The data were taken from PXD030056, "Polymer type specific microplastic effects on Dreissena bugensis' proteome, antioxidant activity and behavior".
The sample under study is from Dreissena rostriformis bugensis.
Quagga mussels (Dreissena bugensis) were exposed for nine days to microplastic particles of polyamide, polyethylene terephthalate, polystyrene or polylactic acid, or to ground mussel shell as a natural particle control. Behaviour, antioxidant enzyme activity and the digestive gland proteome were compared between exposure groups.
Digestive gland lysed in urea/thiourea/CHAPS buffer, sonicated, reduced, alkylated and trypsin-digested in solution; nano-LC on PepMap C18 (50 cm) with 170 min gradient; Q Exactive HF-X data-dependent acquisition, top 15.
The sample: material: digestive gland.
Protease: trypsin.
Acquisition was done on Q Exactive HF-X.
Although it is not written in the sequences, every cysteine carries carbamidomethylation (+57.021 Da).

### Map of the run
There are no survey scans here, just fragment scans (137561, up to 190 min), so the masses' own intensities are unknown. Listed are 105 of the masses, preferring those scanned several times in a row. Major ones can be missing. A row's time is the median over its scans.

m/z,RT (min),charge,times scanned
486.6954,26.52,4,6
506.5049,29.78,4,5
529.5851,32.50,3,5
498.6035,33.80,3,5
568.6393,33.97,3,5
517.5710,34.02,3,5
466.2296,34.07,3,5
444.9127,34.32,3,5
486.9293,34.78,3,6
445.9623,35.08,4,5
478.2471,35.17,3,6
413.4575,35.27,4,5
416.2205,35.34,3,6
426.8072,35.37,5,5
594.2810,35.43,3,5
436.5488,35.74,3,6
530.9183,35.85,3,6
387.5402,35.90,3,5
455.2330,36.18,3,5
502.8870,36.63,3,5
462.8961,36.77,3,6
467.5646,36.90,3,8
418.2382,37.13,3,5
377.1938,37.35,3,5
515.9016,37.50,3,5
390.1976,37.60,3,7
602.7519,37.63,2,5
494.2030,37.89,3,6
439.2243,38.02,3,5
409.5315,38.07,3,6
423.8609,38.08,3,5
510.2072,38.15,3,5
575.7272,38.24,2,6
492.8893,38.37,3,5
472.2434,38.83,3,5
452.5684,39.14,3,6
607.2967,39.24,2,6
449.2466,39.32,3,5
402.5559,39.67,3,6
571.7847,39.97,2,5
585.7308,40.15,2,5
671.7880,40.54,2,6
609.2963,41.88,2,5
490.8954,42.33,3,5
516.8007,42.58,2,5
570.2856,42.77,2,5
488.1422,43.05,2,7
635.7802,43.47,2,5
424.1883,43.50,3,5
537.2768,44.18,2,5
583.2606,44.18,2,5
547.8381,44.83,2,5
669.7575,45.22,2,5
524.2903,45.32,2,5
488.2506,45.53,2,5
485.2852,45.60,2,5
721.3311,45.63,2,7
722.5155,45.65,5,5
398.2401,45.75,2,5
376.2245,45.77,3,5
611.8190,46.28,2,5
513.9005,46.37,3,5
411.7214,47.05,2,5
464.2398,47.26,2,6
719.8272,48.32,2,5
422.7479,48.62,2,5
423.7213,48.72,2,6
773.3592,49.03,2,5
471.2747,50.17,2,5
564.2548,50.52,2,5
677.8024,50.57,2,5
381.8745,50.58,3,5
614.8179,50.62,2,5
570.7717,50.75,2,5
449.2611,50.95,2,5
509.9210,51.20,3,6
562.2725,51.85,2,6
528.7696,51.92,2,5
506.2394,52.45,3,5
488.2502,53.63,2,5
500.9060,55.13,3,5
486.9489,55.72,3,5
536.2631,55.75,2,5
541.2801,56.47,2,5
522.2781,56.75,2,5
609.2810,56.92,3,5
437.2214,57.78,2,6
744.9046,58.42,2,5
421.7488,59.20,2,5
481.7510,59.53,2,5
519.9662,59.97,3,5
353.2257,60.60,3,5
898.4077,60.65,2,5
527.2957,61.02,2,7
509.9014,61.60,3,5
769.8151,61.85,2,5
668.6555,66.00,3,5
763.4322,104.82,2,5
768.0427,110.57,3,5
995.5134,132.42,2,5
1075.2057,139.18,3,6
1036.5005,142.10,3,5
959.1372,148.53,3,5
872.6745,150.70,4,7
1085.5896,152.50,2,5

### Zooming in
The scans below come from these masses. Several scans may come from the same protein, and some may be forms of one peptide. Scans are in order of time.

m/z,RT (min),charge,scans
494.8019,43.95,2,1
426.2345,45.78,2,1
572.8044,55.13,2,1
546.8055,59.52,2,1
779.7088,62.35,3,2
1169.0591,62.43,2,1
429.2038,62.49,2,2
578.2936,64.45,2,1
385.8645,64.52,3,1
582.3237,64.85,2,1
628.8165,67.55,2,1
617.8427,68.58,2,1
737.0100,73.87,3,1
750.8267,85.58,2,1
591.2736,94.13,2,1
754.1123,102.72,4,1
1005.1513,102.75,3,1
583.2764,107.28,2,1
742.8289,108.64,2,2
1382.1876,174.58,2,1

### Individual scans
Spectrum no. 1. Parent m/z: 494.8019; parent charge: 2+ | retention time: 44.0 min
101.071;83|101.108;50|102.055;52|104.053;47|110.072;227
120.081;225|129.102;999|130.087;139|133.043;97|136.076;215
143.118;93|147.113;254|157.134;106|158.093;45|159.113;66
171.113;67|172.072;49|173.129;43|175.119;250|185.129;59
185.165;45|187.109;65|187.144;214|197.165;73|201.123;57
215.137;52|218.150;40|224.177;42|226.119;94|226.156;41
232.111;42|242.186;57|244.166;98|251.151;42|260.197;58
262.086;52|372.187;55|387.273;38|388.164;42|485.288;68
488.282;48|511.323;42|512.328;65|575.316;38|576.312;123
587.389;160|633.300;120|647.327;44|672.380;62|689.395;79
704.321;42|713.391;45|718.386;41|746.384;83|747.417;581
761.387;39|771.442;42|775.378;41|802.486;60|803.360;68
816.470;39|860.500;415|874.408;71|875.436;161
Candidates:
1. KLCTVIVR (0.99)
Source protein: Poly [ADP-ribose] polymerase (DPMN_168262, A0A9D4F637, Dreissena polymorpha)
Fragment ions: 175.119 y1; 387.273 y3; 587.389 y5; 747.417 y6; 860.500 y7; 242.186 b2; 158.093 y1-17; 224.177 b2-18; 101.108 a1; 133.043 imm. C(cam)

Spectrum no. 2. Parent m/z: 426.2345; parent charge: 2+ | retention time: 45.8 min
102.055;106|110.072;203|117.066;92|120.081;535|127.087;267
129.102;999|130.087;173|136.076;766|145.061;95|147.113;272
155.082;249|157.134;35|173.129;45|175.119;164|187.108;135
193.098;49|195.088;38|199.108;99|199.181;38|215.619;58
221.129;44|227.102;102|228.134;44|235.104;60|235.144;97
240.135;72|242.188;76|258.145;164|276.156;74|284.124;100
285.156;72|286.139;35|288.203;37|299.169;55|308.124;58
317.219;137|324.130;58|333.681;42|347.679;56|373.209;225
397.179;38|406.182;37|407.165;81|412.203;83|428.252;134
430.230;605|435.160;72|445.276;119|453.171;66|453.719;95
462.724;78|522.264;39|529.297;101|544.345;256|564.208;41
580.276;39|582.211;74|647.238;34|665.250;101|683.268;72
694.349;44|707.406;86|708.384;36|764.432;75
Candidates:
1. SGYVQGLK (0.99)
Source protein: Thiaminase-2/PQQC domain-containing protein (DPMN_120803, A0A9D4GP05, Dreissena polymorpha)
Fragment ions: 147.113 y1; 317.219 y3; 445.276 y4; 544.345 y5; 707.406 y6; 764.432 y7; 145.061 b2; 308.124 b3; 129.102 y1-18; 130.087 y1-17; 242.188 y2-18; 428.252 y4-17; 117.066 a2; 285.156 int(VQG); 299.169 int(QGL); 136.076 imm. Y

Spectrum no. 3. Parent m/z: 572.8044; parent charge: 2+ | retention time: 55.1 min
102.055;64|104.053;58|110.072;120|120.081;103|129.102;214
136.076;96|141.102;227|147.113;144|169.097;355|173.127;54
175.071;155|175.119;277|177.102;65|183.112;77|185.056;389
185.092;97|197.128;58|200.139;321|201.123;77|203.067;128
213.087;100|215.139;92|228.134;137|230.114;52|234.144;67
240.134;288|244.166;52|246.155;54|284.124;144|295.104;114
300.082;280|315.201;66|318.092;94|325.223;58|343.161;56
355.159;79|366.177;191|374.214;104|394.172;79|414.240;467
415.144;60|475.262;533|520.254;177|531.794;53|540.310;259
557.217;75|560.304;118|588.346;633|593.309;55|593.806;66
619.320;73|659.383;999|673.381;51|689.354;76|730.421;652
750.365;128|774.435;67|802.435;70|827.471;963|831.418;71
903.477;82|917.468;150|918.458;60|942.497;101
Candidates:
1. NLDLNNGAVSK (0.90)
Source protein: Poly [ADP-ribose] polymerase (DPMN_168262, A0A9D4F637, Dreissena polymorpha)
Fragment ions: 147.113 y1; 234.144 y2; 689.354 y7; 802.435 y8; 917.468 y9; 228.134 b2; 343.161 b3; 129.102 y1-18; 315.201 y3-18; 200.139 a2

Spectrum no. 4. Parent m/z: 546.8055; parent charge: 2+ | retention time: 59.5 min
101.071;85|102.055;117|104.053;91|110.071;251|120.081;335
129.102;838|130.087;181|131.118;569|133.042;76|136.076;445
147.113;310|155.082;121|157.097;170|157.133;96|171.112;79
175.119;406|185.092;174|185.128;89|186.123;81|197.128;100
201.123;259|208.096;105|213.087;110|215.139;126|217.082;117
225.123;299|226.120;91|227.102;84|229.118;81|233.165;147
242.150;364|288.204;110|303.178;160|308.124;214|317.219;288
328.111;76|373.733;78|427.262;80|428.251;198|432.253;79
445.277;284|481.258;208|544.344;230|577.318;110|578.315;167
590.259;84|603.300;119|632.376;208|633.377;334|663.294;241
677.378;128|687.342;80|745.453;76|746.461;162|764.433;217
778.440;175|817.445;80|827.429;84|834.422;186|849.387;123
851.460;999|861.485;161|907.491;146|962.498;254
Compared with scan 2, this peptide measures about 241.14 Da heavier. Shared peaks include scan 2's y1, y3, y4, y5 and y7.
Candidates:
1. LQSGYVQGLK (0.99)
Source protein: Thiaminase-2/PQQC domain-containing protein (DPMN_120803, A0A9D4GP05, Dreissena polymorpha)
Fragment ions: 147.113 y1; 317.219 y3; 445.277 y4; 544.344 y5; 764.433 y7; 851.460 y8; 242.150 b2; 129.102 y1-18; 130.087 y1-17; 428.251 y4-17; 962.498 y9-17; 481.258 y9-18^2; 225.123 b2-17; 308.124 int(SGY); 101.071 imm. Q; 136.076 imm. Y

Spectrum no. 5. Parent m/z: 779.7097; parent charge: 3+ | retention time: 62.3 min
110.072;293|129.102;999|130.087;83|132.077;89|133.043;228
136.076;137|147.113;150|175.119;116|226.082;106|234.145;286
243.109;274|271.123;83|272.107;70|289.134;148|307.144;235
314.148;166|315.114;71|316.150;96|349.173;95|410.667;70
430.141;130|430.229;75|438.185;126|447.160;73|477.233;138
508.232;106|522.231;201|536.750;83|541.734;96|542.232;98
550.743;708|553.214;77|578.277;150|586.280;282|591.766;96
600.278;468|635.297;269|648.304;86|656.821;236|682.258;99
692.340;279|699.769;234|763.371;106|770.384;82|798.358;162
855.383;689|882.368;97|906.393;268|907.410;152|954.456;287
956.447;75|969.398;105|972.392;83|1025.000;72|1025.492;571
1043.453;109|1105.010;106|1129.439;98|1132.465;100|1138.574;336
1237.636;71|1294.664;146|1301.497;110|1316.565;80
Candidates: unidentified

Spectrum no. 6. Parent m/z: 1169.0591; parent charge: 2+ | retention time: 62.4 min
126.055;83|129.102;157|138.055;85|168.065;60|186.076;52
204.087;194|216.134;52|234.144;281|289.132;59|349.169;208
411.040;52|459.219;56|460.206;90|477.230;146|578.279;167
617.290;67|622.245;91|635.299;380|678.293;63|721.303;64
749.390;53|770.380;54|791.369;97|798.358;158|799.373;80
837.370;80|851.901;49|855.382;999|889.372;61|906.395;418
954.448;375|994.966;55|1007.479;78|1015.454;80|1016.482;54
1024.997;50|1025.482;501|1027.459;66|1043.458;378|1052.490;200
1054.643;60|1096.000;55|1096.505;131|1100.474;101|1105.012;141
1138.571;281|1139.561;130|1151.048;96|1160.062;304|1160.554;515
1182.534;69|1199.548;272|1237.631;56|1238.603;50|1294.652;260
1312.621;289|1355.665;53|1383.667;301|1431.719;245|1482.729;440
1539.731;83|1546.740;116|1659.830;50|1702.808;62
Candidates: none found

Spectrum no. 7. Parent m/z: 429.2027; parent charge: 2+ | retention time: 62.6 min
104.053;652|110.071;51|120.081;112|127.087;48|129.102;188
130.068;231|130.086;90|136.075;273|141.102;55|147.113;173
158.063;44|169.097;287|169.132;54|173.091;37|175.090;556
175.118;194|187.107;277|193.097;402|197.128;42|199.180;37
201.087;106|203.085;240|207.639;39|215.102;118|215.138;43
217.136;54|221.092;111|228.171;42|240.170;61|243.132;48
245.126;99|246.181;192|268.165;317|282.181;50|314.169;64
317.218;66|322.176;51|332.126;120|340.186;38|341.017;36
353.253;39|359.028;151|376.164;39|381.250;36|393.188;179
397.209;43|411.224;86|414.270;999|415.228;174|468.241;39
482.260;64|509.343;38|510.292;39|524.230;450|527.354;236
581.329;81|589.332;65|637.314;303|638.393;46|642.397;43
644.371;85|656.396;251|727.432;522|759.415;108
Candidates:
1. GYIMMSR (0.98)
Source protein: Peptidase C1A papain C-terminal domain-containing protein (DPMN_033259, A0A9D4M5E5, Dreissena polymorpha)
Fragment ions: 175.118 y1; 393.188 y3; 524.230 y4; 637.314 y5; 221.092 b2; 245.126 y2-17; 376.164 y3-17; 203.085 b2-18; 193.097 a2; 104.053 imm. M; 136.075 imm. Y
Likely co-fragmented peptide: MAEIPAVK/2 at m/z 429.74, with 147.113 y1; 246.181 y2; 317.218 y3; 332.126 b3; 414.270 y4; 527.354 y5; 656.396 y6; 727.432 y7

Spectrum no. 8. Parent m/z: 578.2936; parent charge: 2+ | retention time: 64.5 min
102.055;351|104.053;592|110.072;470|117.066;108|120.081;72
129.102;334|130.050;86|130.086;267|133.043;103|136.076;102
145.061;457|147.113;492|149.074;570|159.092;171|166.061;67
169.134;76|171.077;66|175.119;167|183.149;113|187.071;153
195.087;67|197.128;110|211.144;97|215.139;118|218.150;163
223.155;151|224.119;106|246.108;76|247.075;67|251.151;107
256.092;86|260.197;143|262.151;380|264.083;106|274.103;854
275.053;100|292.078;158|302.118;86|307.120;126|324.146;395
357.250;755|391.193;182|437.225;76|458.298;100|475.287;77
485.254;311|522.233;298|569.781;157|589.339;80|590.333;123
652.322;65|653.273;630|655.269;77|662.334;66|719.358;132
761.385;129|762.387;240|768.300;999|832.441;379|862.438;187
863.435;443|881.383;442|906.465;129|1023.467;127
Candidates:
1. WHIEDASGIK (0.99)
Source protein: Thiaminase-2/PQQC domain-containing protein (DPMN_120803, A0A9D4GP05, Dreissena polymorpha)
Fragment ions: 147.113 y1; 260.197 y2; 475.287 y5; 719.358 y7; 832.441 y8; 485.254 y9^2; 324.146 b2; 437.225 b3; 129.102 y1-18; 130.086 y1-17; 569.781 prec-17^2; 256.092 int(DAS-18); 274.103 int(DAS); 102.055 imm. E; 110.072 imm. H; 159.092 imm. W

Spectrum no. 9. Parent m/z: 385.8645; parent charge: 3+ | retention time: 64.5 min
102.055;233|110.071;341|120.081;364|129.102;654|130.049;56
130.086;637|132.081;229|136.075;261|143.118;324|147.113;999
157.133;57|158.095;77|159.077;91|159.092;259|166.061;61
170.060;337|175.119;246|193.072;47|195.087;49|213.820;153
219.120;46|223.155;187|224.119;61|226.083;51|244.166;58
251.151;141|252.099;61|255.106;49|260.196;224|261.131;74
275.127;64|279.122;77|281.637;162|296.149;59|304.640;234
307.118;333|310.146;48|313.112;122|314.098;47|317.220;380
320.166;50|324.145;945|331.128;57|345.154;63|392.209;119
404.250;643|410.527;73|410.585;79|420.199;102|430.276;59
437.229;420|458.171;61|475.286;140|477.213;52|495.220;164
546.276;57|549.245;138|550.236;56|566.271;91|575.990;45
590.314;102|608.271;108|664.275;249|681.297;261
Same neutral mass as scan 8, at another charge and at about the same time. Recurring here: that scan's b2, b3, y1, y2 and y5.
Candidates:
1. WHIEDASGIK (0.99)
Source protein: Thiaminase-2/PQQC domain-containing protein (DPMN_120803, A0A9D4GP05, Dreissena polymorpha)
Fragment ions: 147.113 y1; 260.196 y2; 317.220 y3; 404.250 y4; 475.286 y5; 590.314 y6; 324.145 b2; 437.229 b3; 219.120 b3^2; 566.271 b4; 681.297 b5; 129.102 y1-18; 130.086 y1-17; 296.149 a2; 159.077 int(AS); 223.155 int(HI-28); 251.151 int(HI); 495.220 int(HIED); 102.055 imm. E; 110.071 imm. H; 159.092 imm. W

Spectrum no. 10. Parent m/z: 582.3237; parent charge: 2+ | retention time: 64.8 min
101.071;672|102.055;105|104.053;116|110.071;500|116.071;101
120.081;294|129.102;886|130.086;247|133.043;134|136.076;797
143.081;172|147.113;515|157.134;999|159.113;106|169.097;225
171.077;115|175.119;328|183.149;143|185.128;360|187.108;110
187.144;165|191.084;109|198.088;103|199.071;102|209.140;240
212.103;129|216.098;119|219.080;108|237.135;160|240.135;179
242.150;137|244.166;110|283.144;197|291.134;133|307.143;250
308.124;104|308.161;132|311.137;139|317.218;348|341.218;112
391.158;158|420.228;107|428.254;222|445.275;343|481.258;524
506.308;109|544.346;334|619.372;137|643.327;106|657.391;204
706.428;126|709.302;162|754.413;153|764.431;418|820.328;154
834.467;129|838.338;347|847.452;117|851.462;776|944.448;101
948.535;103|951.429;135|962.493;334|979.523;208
Relative to scan 4, this peptide measures about 71.04 Da heavier. Recurring here: that scan's y1, y3, y4, y5, y7 and y8.
Candidates:
1. ALQSGYVQGLK (0.99)
Source protein: Thiaminase-2/PQQC domain-containing protein (DPMN_120803, A0A9D4GP05, Dreissena polymorpha)
Fragment ions: 147.113 y1; 317.218 y3; 445.275 y4; 544.346 y5; 764.431 y7; 851.462 y8; 979.523 y9; 185.128 b2; 129.102 y1-18; 130.086 y1-17; 428.254 y4-17; 962.493 y9-17; 481.258 y9-18^2; 157.134 a2; 198.088 int(QS-18); 216.098 int(QS); 242.150 int(LQ); 308.124 int(SGY); 101.071 imm. Q; 136.076 imm. Y

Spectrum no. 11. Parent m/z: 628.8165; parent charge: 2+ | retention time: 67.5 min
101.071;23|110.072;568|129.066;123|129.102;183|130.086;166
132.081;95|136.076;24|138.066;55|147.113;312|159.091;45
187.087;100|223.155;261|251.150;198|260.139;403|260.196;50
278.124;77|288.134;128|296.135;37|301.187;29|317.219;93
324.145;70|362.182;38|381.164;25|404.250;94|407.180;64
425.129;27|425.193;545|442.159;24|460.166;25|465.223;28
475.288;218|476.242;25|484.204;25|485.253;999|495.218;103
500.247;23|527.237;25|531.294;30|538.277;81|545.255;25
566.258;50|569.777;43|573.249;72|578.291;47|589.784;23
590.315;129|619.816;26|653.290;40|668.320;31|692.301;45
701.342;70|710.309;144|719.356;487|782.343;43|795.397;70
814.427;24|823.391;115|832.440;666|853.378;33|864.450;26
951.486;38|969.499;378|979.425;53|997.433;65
Compared with scan 8, this peptide measures about 101.05 Da heavier. Shared peaks include scan 8's y1, y2, y5, y7, y8 and y9^2. Shifted by that mass: scan 8's b2 to 425.193 (b3 here), b3 to 538.277 (b4 here).
Candidates:
1. TWHIEDASGIK (0.99)
Source protein: Thiaminase-2/PQQC domain-containing protein (DPMN_120803, A0A9D4GP05, Dreissena polymorpha)
Fragment ions: 147.113 y1; 260.196 y2; 317.219 y3; 404.250 y4; 475.288 y5; 590.315 y6; 719.356 y7; 832.440 y8; 969.499 y9; 485.253 y9^2; 578.291 y10^2; 288.134 b2; 425.193 b3; 538.277 b4; 782.343 b6; 853.378 b7; 997.433 b9; 129.102 y1-18; 130.086 y1-17; 701.342 y7-18; 814.427 y8-18; 951.486 y9-18; 569.777 y10-17^2; 407.180 b3-18; 979.425 b9-18; 260.139 a2; 619.816 prec-18^2; 223.155 int(HI-28); 251.150 int(HI); 324.145 int(WH); 495.218 int(HIED); 110.072 imm. H; 159.091 imm. W

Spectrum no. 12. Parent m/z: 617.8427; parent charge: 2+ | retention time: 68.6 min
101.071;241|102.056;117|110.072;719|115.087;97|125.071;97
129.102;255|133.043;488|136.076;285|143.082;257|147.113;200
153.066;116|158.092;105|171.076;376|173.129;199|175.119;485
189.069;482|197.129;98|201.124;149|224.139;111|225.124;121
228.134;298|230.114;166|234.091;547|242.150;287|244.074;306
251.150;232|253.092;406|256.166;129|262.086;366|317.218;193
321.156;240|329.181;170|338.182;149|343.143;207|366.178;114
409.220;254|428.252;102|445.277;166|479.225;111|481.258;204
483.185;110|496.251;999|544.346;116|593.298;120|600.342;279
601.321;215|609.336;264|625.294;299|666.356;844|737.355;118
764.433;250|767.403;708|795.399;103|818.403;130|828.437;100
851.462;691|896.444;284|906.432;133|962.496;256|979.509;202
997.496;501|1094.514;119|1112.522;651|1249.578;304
Against scan 10, the neutral mass is about 71.04 Da heavier. Shared peaks include scan 10's y1, y3, y4, y5, y7 and y8. Shifted by that mass: scan 10's b2 to 256.166 (b3 here).
Candidates:
1. AALQSGYVQGLK (0.99)
Source protein: Thiaminase-2/PQQC domain-containing protein (DPMN_120803, A0A9D4GP05, Dreissena polymorpha)
Fragment ions: 147.113 y1; 317.218 y3; 445.277 y4; 544.346 y5; 764.433 y7; 851.462 y8; 143.082 b2; 256.166 b3; 129.102 y1-18; 428.252 y4-17; 962.496 y9-17; 481.258 y9-18^2; 125.071 b2-18; 115.087 a2; 609.336 prec-17^2; 329.181 int(LQS); 101.071 imm. Q; 136.076 imm. Y
Likely co-fragmented peptide: CTVQLHDTETGLSAYR/3 at m/z 617.63, with 175.119 y1; 262.086 b2; 338.182 y2; 409.220 y3; 496.251 y4; 666.356 y6; 767.403 y7; 896.444 y8; 997.496 y9; 1112.522 y10; 1249.578 y11

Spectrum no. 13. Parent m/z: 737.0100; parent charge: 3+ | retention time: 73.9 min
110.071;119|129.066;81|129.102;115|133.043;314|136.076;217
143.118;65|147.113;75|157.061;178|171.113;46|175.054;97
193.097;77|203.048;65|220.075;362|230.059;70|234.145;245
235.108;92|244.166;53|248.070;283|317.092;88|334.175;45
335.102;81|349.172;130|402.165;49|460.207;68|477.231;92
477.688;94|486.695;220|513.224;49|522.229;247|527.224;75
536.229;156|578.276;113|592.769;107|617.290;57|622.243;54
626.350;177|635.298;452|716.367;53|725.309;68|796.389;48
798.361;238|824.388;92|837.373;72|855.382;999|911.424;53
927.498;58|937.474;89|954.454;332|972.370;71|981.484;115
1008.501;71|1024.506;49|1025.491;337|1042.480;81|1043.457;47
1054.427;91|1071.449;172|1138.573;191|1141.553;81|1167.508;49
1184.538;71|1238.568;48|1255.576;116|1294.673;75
Candidates: unidentified

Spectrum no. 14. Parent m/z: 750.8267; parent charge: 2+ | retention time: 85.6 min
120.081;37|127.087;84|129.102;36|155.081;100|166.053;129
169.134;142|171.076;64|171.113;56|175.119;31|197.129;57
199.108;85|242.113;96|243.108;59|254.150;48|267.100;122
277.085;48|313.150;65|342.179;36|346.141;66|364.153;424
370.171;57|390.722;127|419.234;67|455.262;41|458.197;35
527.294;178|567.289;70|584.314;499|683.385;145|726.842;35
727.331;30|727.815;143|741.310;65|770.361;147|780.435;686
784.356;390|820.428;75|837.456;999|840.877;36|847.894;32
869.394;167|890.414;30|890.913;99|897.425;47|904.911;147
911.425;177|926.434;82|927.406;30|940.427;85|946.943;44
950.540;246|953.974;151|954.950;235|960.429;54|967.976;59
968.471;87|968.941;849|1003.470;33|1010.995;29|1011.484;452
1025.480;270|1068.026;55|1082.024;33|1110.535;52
Candidates:
1. NQCGIATASSFPTM(ox) (0.90)
Source protein: Peptidase C1A papain C-terminal domain-containing protein (DPMN_033259, A0A9D4M5E5, Dreissena polymorpha)
Fragment ions: 166.053 y1; 267.100 y2; 364.153 y3; 243.108 b2; 346.141 y3-18; 727.331 b7-18; 120.081 imm. F

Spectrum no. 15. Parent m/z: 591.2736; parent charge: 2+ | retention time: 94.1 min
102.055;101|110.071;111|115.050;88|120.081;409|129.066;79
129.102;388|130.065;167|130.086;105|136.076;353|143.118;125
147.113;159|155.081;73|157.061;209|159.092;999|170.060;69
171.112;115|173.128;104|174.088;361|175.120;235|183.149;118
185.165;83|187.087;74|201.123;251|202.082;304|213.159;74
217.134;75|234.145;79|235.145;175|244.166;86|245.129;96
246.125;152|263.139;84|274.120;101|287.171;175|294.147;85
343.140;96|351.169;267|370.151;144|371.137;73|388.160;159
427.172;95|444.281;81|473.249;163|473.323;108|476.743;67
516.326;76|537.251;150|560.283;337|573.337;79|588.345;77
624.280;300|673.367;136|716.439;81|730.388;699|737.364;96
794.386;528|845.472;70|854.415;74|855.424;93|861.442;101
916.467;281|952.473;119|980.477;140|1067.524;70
Candidates:
1. NSWGLSWGM(ox)K (0.99)
Source protein: Peptidase C1A papain C-terminal domain-containing protein (DPMN_033259, A0A9D4M5E5, Dreissena polymorpha)
Fragment ions: 147.113 y1; 294.147 y2; 351.169 y3; 537.251 y4; 624.280 y5; 737.364 y6; 794.386 y7; 980.477 y8; 202.082 b2; 388.160 b3; 129.102 y1-18; 130.086 y1-17; 287.171 y3-64; 473.249 y4-64; 560.283 y5-64; 673.367 y6-64; 730.388 y7-64; 916.467 y8-64; 370.151 b3-18; 371.137 b3-17; 427.172 b4-18; 174.088 a2; 159.092 imm. W

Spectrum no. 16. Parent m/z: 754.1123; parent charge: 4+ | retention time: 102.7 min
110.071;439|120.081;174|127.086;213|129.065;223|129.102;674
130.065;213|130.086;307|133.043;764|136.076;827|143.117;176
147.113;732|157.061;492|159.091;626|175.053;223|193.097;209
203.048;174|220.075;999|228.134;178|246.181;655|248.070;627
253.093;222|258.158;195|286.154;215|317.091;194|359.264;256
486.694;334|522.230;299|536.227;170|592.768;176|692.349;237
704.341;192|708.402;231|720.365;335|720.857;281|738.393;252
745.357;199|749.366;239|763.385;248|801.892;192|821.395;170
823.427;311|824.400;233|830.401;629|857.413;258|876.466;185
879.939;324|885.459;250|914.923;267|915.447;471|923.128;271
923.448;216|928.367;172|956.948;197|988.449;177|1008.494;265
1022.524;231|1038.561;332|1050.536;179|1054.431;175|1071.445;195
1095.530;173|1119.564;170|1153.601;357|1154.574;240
Candidates: none found

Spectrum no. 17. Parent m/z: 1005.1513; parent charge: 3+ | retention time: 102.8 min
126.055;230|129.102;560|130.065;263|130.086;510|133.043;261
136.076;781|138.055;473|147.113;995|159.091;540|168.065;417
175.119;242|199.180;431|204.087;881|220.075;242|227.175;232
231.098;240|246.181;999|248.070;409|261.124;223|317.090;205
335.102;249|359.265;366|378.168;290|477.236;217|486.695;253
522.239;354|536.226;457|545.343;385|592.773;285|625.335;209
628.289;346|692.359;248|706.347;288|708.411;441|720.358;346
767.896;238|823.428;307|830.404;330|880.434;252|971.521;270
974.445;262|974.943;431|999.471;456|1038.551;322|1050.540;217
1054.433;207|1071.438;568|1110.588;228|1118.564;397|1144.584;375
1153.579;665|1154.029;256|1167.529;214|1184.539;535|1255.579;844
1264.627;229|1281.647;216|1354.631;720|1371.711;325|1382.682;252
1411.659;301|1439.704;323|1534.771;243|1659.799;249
Candidates: no peptide assigned

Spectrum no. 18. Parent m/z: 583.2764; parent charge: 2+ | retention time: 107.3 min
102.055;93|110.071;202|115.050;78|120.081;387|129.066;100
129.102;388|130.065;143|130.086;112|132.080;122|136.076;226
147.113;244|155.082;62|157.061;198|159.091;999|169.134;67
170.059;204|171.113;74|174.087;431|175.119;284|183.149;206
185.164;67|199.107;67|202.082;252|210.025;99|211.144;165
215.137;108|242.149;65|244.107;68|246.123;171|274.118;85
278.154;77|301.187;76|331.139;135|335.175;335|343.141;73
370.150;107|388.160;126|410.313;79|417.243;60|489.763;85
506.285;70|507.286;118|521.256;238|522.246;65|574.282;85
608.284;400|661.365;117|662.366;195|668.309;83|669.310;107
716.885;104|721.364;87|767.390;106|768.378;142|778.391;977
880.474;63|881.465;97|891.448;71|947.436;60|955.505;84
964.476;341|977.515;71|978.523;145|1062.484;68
Against scan 15, the neutral mass is about 15.99 Da lighter. Shared peaks include that scan's b2, b3 and y1. Moved by the same mass: that scan's y2 to 278.154, y3 to 335.175, y4 to 521.256, y5 to 608.284, y6 to 721.364.
Candidates:
1. NSWGLSWGMK (0.99)
Source protein: Peptidase C1A papain C-terminal domain-containing protein (DPMN_033259, A0A9D4M5E5, Dreissena polymorpha)
Fragment ions: 147.113 y1; 278.154 y2; 335.175 y3; 521.256 y4; 608.284 y5; 721.364 y6; 778.391 y7; 964.476 y8; 202.082 b2; 388.160 b3; 129.102 y1-18; 130.086 y1-17; 947.436 y8-17; 370.150 b3-18; 174.087 a2; 171.113 int(GL); 244.107 int(WG); 246.123 int(SW-28); 274.118 int(SW); 331.139 int(SWG); 159.091 imm. W

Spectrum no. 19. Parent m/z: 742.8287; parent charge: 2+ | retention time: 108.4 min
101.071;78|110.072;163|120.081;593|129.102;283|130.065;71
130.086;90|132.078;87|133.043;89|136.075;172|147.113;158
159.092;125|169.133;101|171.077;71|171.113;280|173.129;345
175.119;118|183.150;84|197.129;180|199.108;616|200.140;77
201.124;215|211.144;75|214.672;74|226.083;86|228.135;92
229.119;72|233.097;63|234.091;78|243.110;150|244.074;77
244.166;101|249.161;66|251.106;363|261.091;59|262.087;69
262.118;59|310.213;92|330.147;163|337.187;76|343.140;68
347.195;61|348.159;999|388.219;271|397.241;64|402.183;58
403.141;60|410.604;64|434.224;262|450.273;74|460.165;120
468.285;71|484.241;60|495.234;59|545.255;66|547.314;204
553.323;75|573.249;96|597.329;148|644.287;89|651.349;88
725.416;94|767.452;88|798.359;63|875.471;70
Against scan 14, the neutral mass is about 16.00 Da lighter. Recurring here: that scan's b2. Shifted by that mass: scan 14's y2 to 251.106, y3 to 348.159.
Candidates:
1. NQCGIATASSFPTM (0.99)
Source protein: Peptidase C1A papain C-terminal domain-containing protein (DPMN_033259, A0A9D4M5E5, Dreissena polymorpha)
Fragment ions: 251.106 y2; 348.159 y3; 495.234 y4; 243.110 b2; 403.141 b3; 460.165 b4; 573.249 b5; 644.287 b6; 233.097 y2-18; 330.147 y3-18; 226.083 b2-17; 798.359 b8-18; 545.255 a5; 402.183 int(CGIA); 101.071 imm. Q; 120.081 imm. F; 133.043 imm. C(cam)

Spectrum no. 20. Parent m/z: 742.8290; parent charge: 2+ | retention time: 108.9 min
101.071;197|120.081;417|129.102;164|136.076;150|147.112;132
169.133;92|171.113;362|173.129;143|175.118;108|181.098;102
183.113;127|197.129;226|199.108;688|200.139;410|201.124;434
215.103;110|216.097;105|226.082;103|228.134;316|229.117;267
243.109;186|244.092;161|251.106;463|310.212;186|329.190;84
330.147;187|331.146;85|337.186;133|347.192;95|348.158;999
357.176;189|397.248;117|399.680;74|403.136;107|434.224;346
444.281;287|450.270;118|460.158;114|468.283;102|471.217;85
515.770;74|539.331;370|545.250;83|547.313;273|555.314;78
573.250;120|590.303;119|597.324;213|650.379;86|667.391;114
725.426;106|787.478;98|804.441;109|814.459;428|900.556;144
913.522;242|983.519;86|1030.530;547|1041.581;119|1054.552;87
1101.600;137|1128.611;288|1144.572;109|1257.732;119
Same precursor as scan 19. Recurring here: scan 19's b2, b3, b4, b5, y2 and y3.
Candidates:
1. NQCGIATASSFPTM (0.90)
Source protein: Peptidase C1A papain C-terminal domain-containing protein (DPMN_033259, A0A9D4M5E5, Dreissena polymorpha)
Fragment ions: 251.106 y2; 348.158 y3; 243.109 b2; 403.136 b3; 460.158 b4; 573.250 b5; 330.147 y3-18; 226.082 b2-17; 545.250 a5; 331.146 int(CGI); 101.071 imm. Q; 120.081 imm. F

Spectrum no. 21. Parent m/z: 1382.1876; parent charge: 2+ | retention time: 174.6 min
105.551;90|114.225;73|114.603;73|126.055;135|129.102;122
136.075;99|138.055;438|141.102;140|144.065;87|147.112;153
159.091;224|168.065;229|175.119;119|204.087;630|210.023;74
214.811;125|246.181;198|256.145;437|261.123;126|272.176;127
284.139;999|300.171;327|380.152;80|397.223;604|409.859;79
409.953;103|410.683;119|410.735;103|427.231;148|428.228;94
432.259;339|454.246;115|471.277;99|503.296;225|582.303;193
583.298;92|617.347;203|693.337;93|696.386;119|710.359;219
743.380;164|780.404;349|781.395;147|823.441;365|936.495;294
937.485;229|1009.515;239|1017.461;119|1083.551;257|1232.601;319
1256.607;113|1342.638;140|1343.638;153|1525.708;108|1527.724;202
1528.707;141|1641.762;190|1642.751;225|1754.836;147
Candidates:
1. LWPWIGQQINAIGGSFGVYDEWVK (0.90)
Source protein: Thiaminase-2/PQQC domain-containing protein (DPMN_120803, A0A9D4GP05, Dreissena polymorpha)
Fragment ions: 147.112 y1; 246.181 y2; 432.259 y3; 1343.638 y12; 1527.724 y14; 1641.762 y15; 1232.601 y22^2; 300.171 b2; 397.223 b3; 583.298 b4; 696.386 b5; 1009.515 b8; 129.102 y1-18; 272.176 a2; 427.231 int(IGQQ); 454.246 int(PWIG); 582.303 int(PWIGQ); 710.359 int(PWIGQQ); 136.075 imm. Y; 159.091 imm. W; 1642.751 y15 isotope

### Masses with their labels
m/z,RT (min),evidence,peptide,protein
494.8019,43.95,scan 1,KLCTVIVR,Poly [ADP-ribose] polymerase (A0A9D4F637)
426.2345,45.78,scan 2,SGYVQGLK,Thiaminase-2/PQQC domain-containing protein (A0A9D4GP05)
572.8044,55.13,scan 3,NLDLNNGAVSK,Poly [ADP-ribose] polymerase (A0A9D4F637)
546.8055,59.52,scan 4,LQSGYVQGLK,Thiaminase-2/PQQC domain-containing protein (A0A9D4GP05)
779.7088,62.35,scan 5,no label,-
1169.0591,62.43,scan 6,no label,-
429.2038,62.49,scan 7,GYIMMSR,Peptidase C1A papain C-terminal domain-containing protein (A0A9D4M5E5)
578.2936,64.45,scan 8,WHIEDASGIK,Thiaminase-2/PQQC domain-containing protein (A0A9D4GP05)
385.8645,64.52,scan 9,WHIEDASGIK,Thiaminase-2/PQQC domain-containing protein (A0A9D4GP05)
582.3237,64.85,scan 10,ALQSGYVQGLK,Thiaminase-2/PQQC domain-containing protein (A0A9D4GP05)
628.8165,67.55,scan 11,TWHIEDASGIK,Thiaminase-2/PQQC domain-containing protein (A0A9D4GP05)
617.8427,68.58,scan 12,AALQSGYVQGLK,Thiaminase-2/PQQC domain-containing protein (A0A9D4GP05)
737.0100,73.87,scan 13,no label,-
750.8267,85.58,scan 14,NQCGIATASSFPTM(ox),Peptidase C1A papain C-terminal domain-containing protein (A0A9D4M5E5)
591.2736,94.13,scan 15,NSWGLSWGM(ox)K,Peptidase C1A papain C-terminal domain-containing protein (A0A9D4M5E5)
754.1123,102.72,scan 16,no label,-
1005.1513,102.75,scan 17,no label,-
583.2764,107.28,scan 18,NSWGLSWGMK,Peptidase C1A papain C-terminal domain-containing protein (A0A9D4M5E5)
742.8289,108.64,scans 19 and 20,NQCGIATASSFPTM,Peptidase C1A papain C-terminal domain-containing protein (A0A9D4M5E5)
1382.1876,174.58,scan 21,LWPWIGQQINAIGGSFGVYDEWVK,Thiaminase-2/PQQC domain-containing protein (A0A9D4GP05)

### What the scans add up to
- Scans 1 and 3: 2 peptides of Poly [ADP-ribose] polymerase (DPMN_168262, A0A9D4F637, Dreissena polymorpha). These scans cover residues 712-719 and 1844-1854 of its 2212 residues.
- Scans 2, 4, 8, 9, 10, 11, 12 and 21: 7 peptides of Thiaminase-2/PQQC domain-containing protein (DPMN_120803, A0A9D4GP05, Dreissena polymorpha). These scans cover residues 49-60, 120-130 and 164-187 of its 239 residues.
- Scans 7, 14, 15, 18, 19 and 20: 3 peptides of Peptidase C1A papain C-terminal domain-containing protein (DPMN_033259, A0A9D4M5E5, Dreissena polymorpha). These scans cover residues 169-185 and 189-202 of its 202 residues.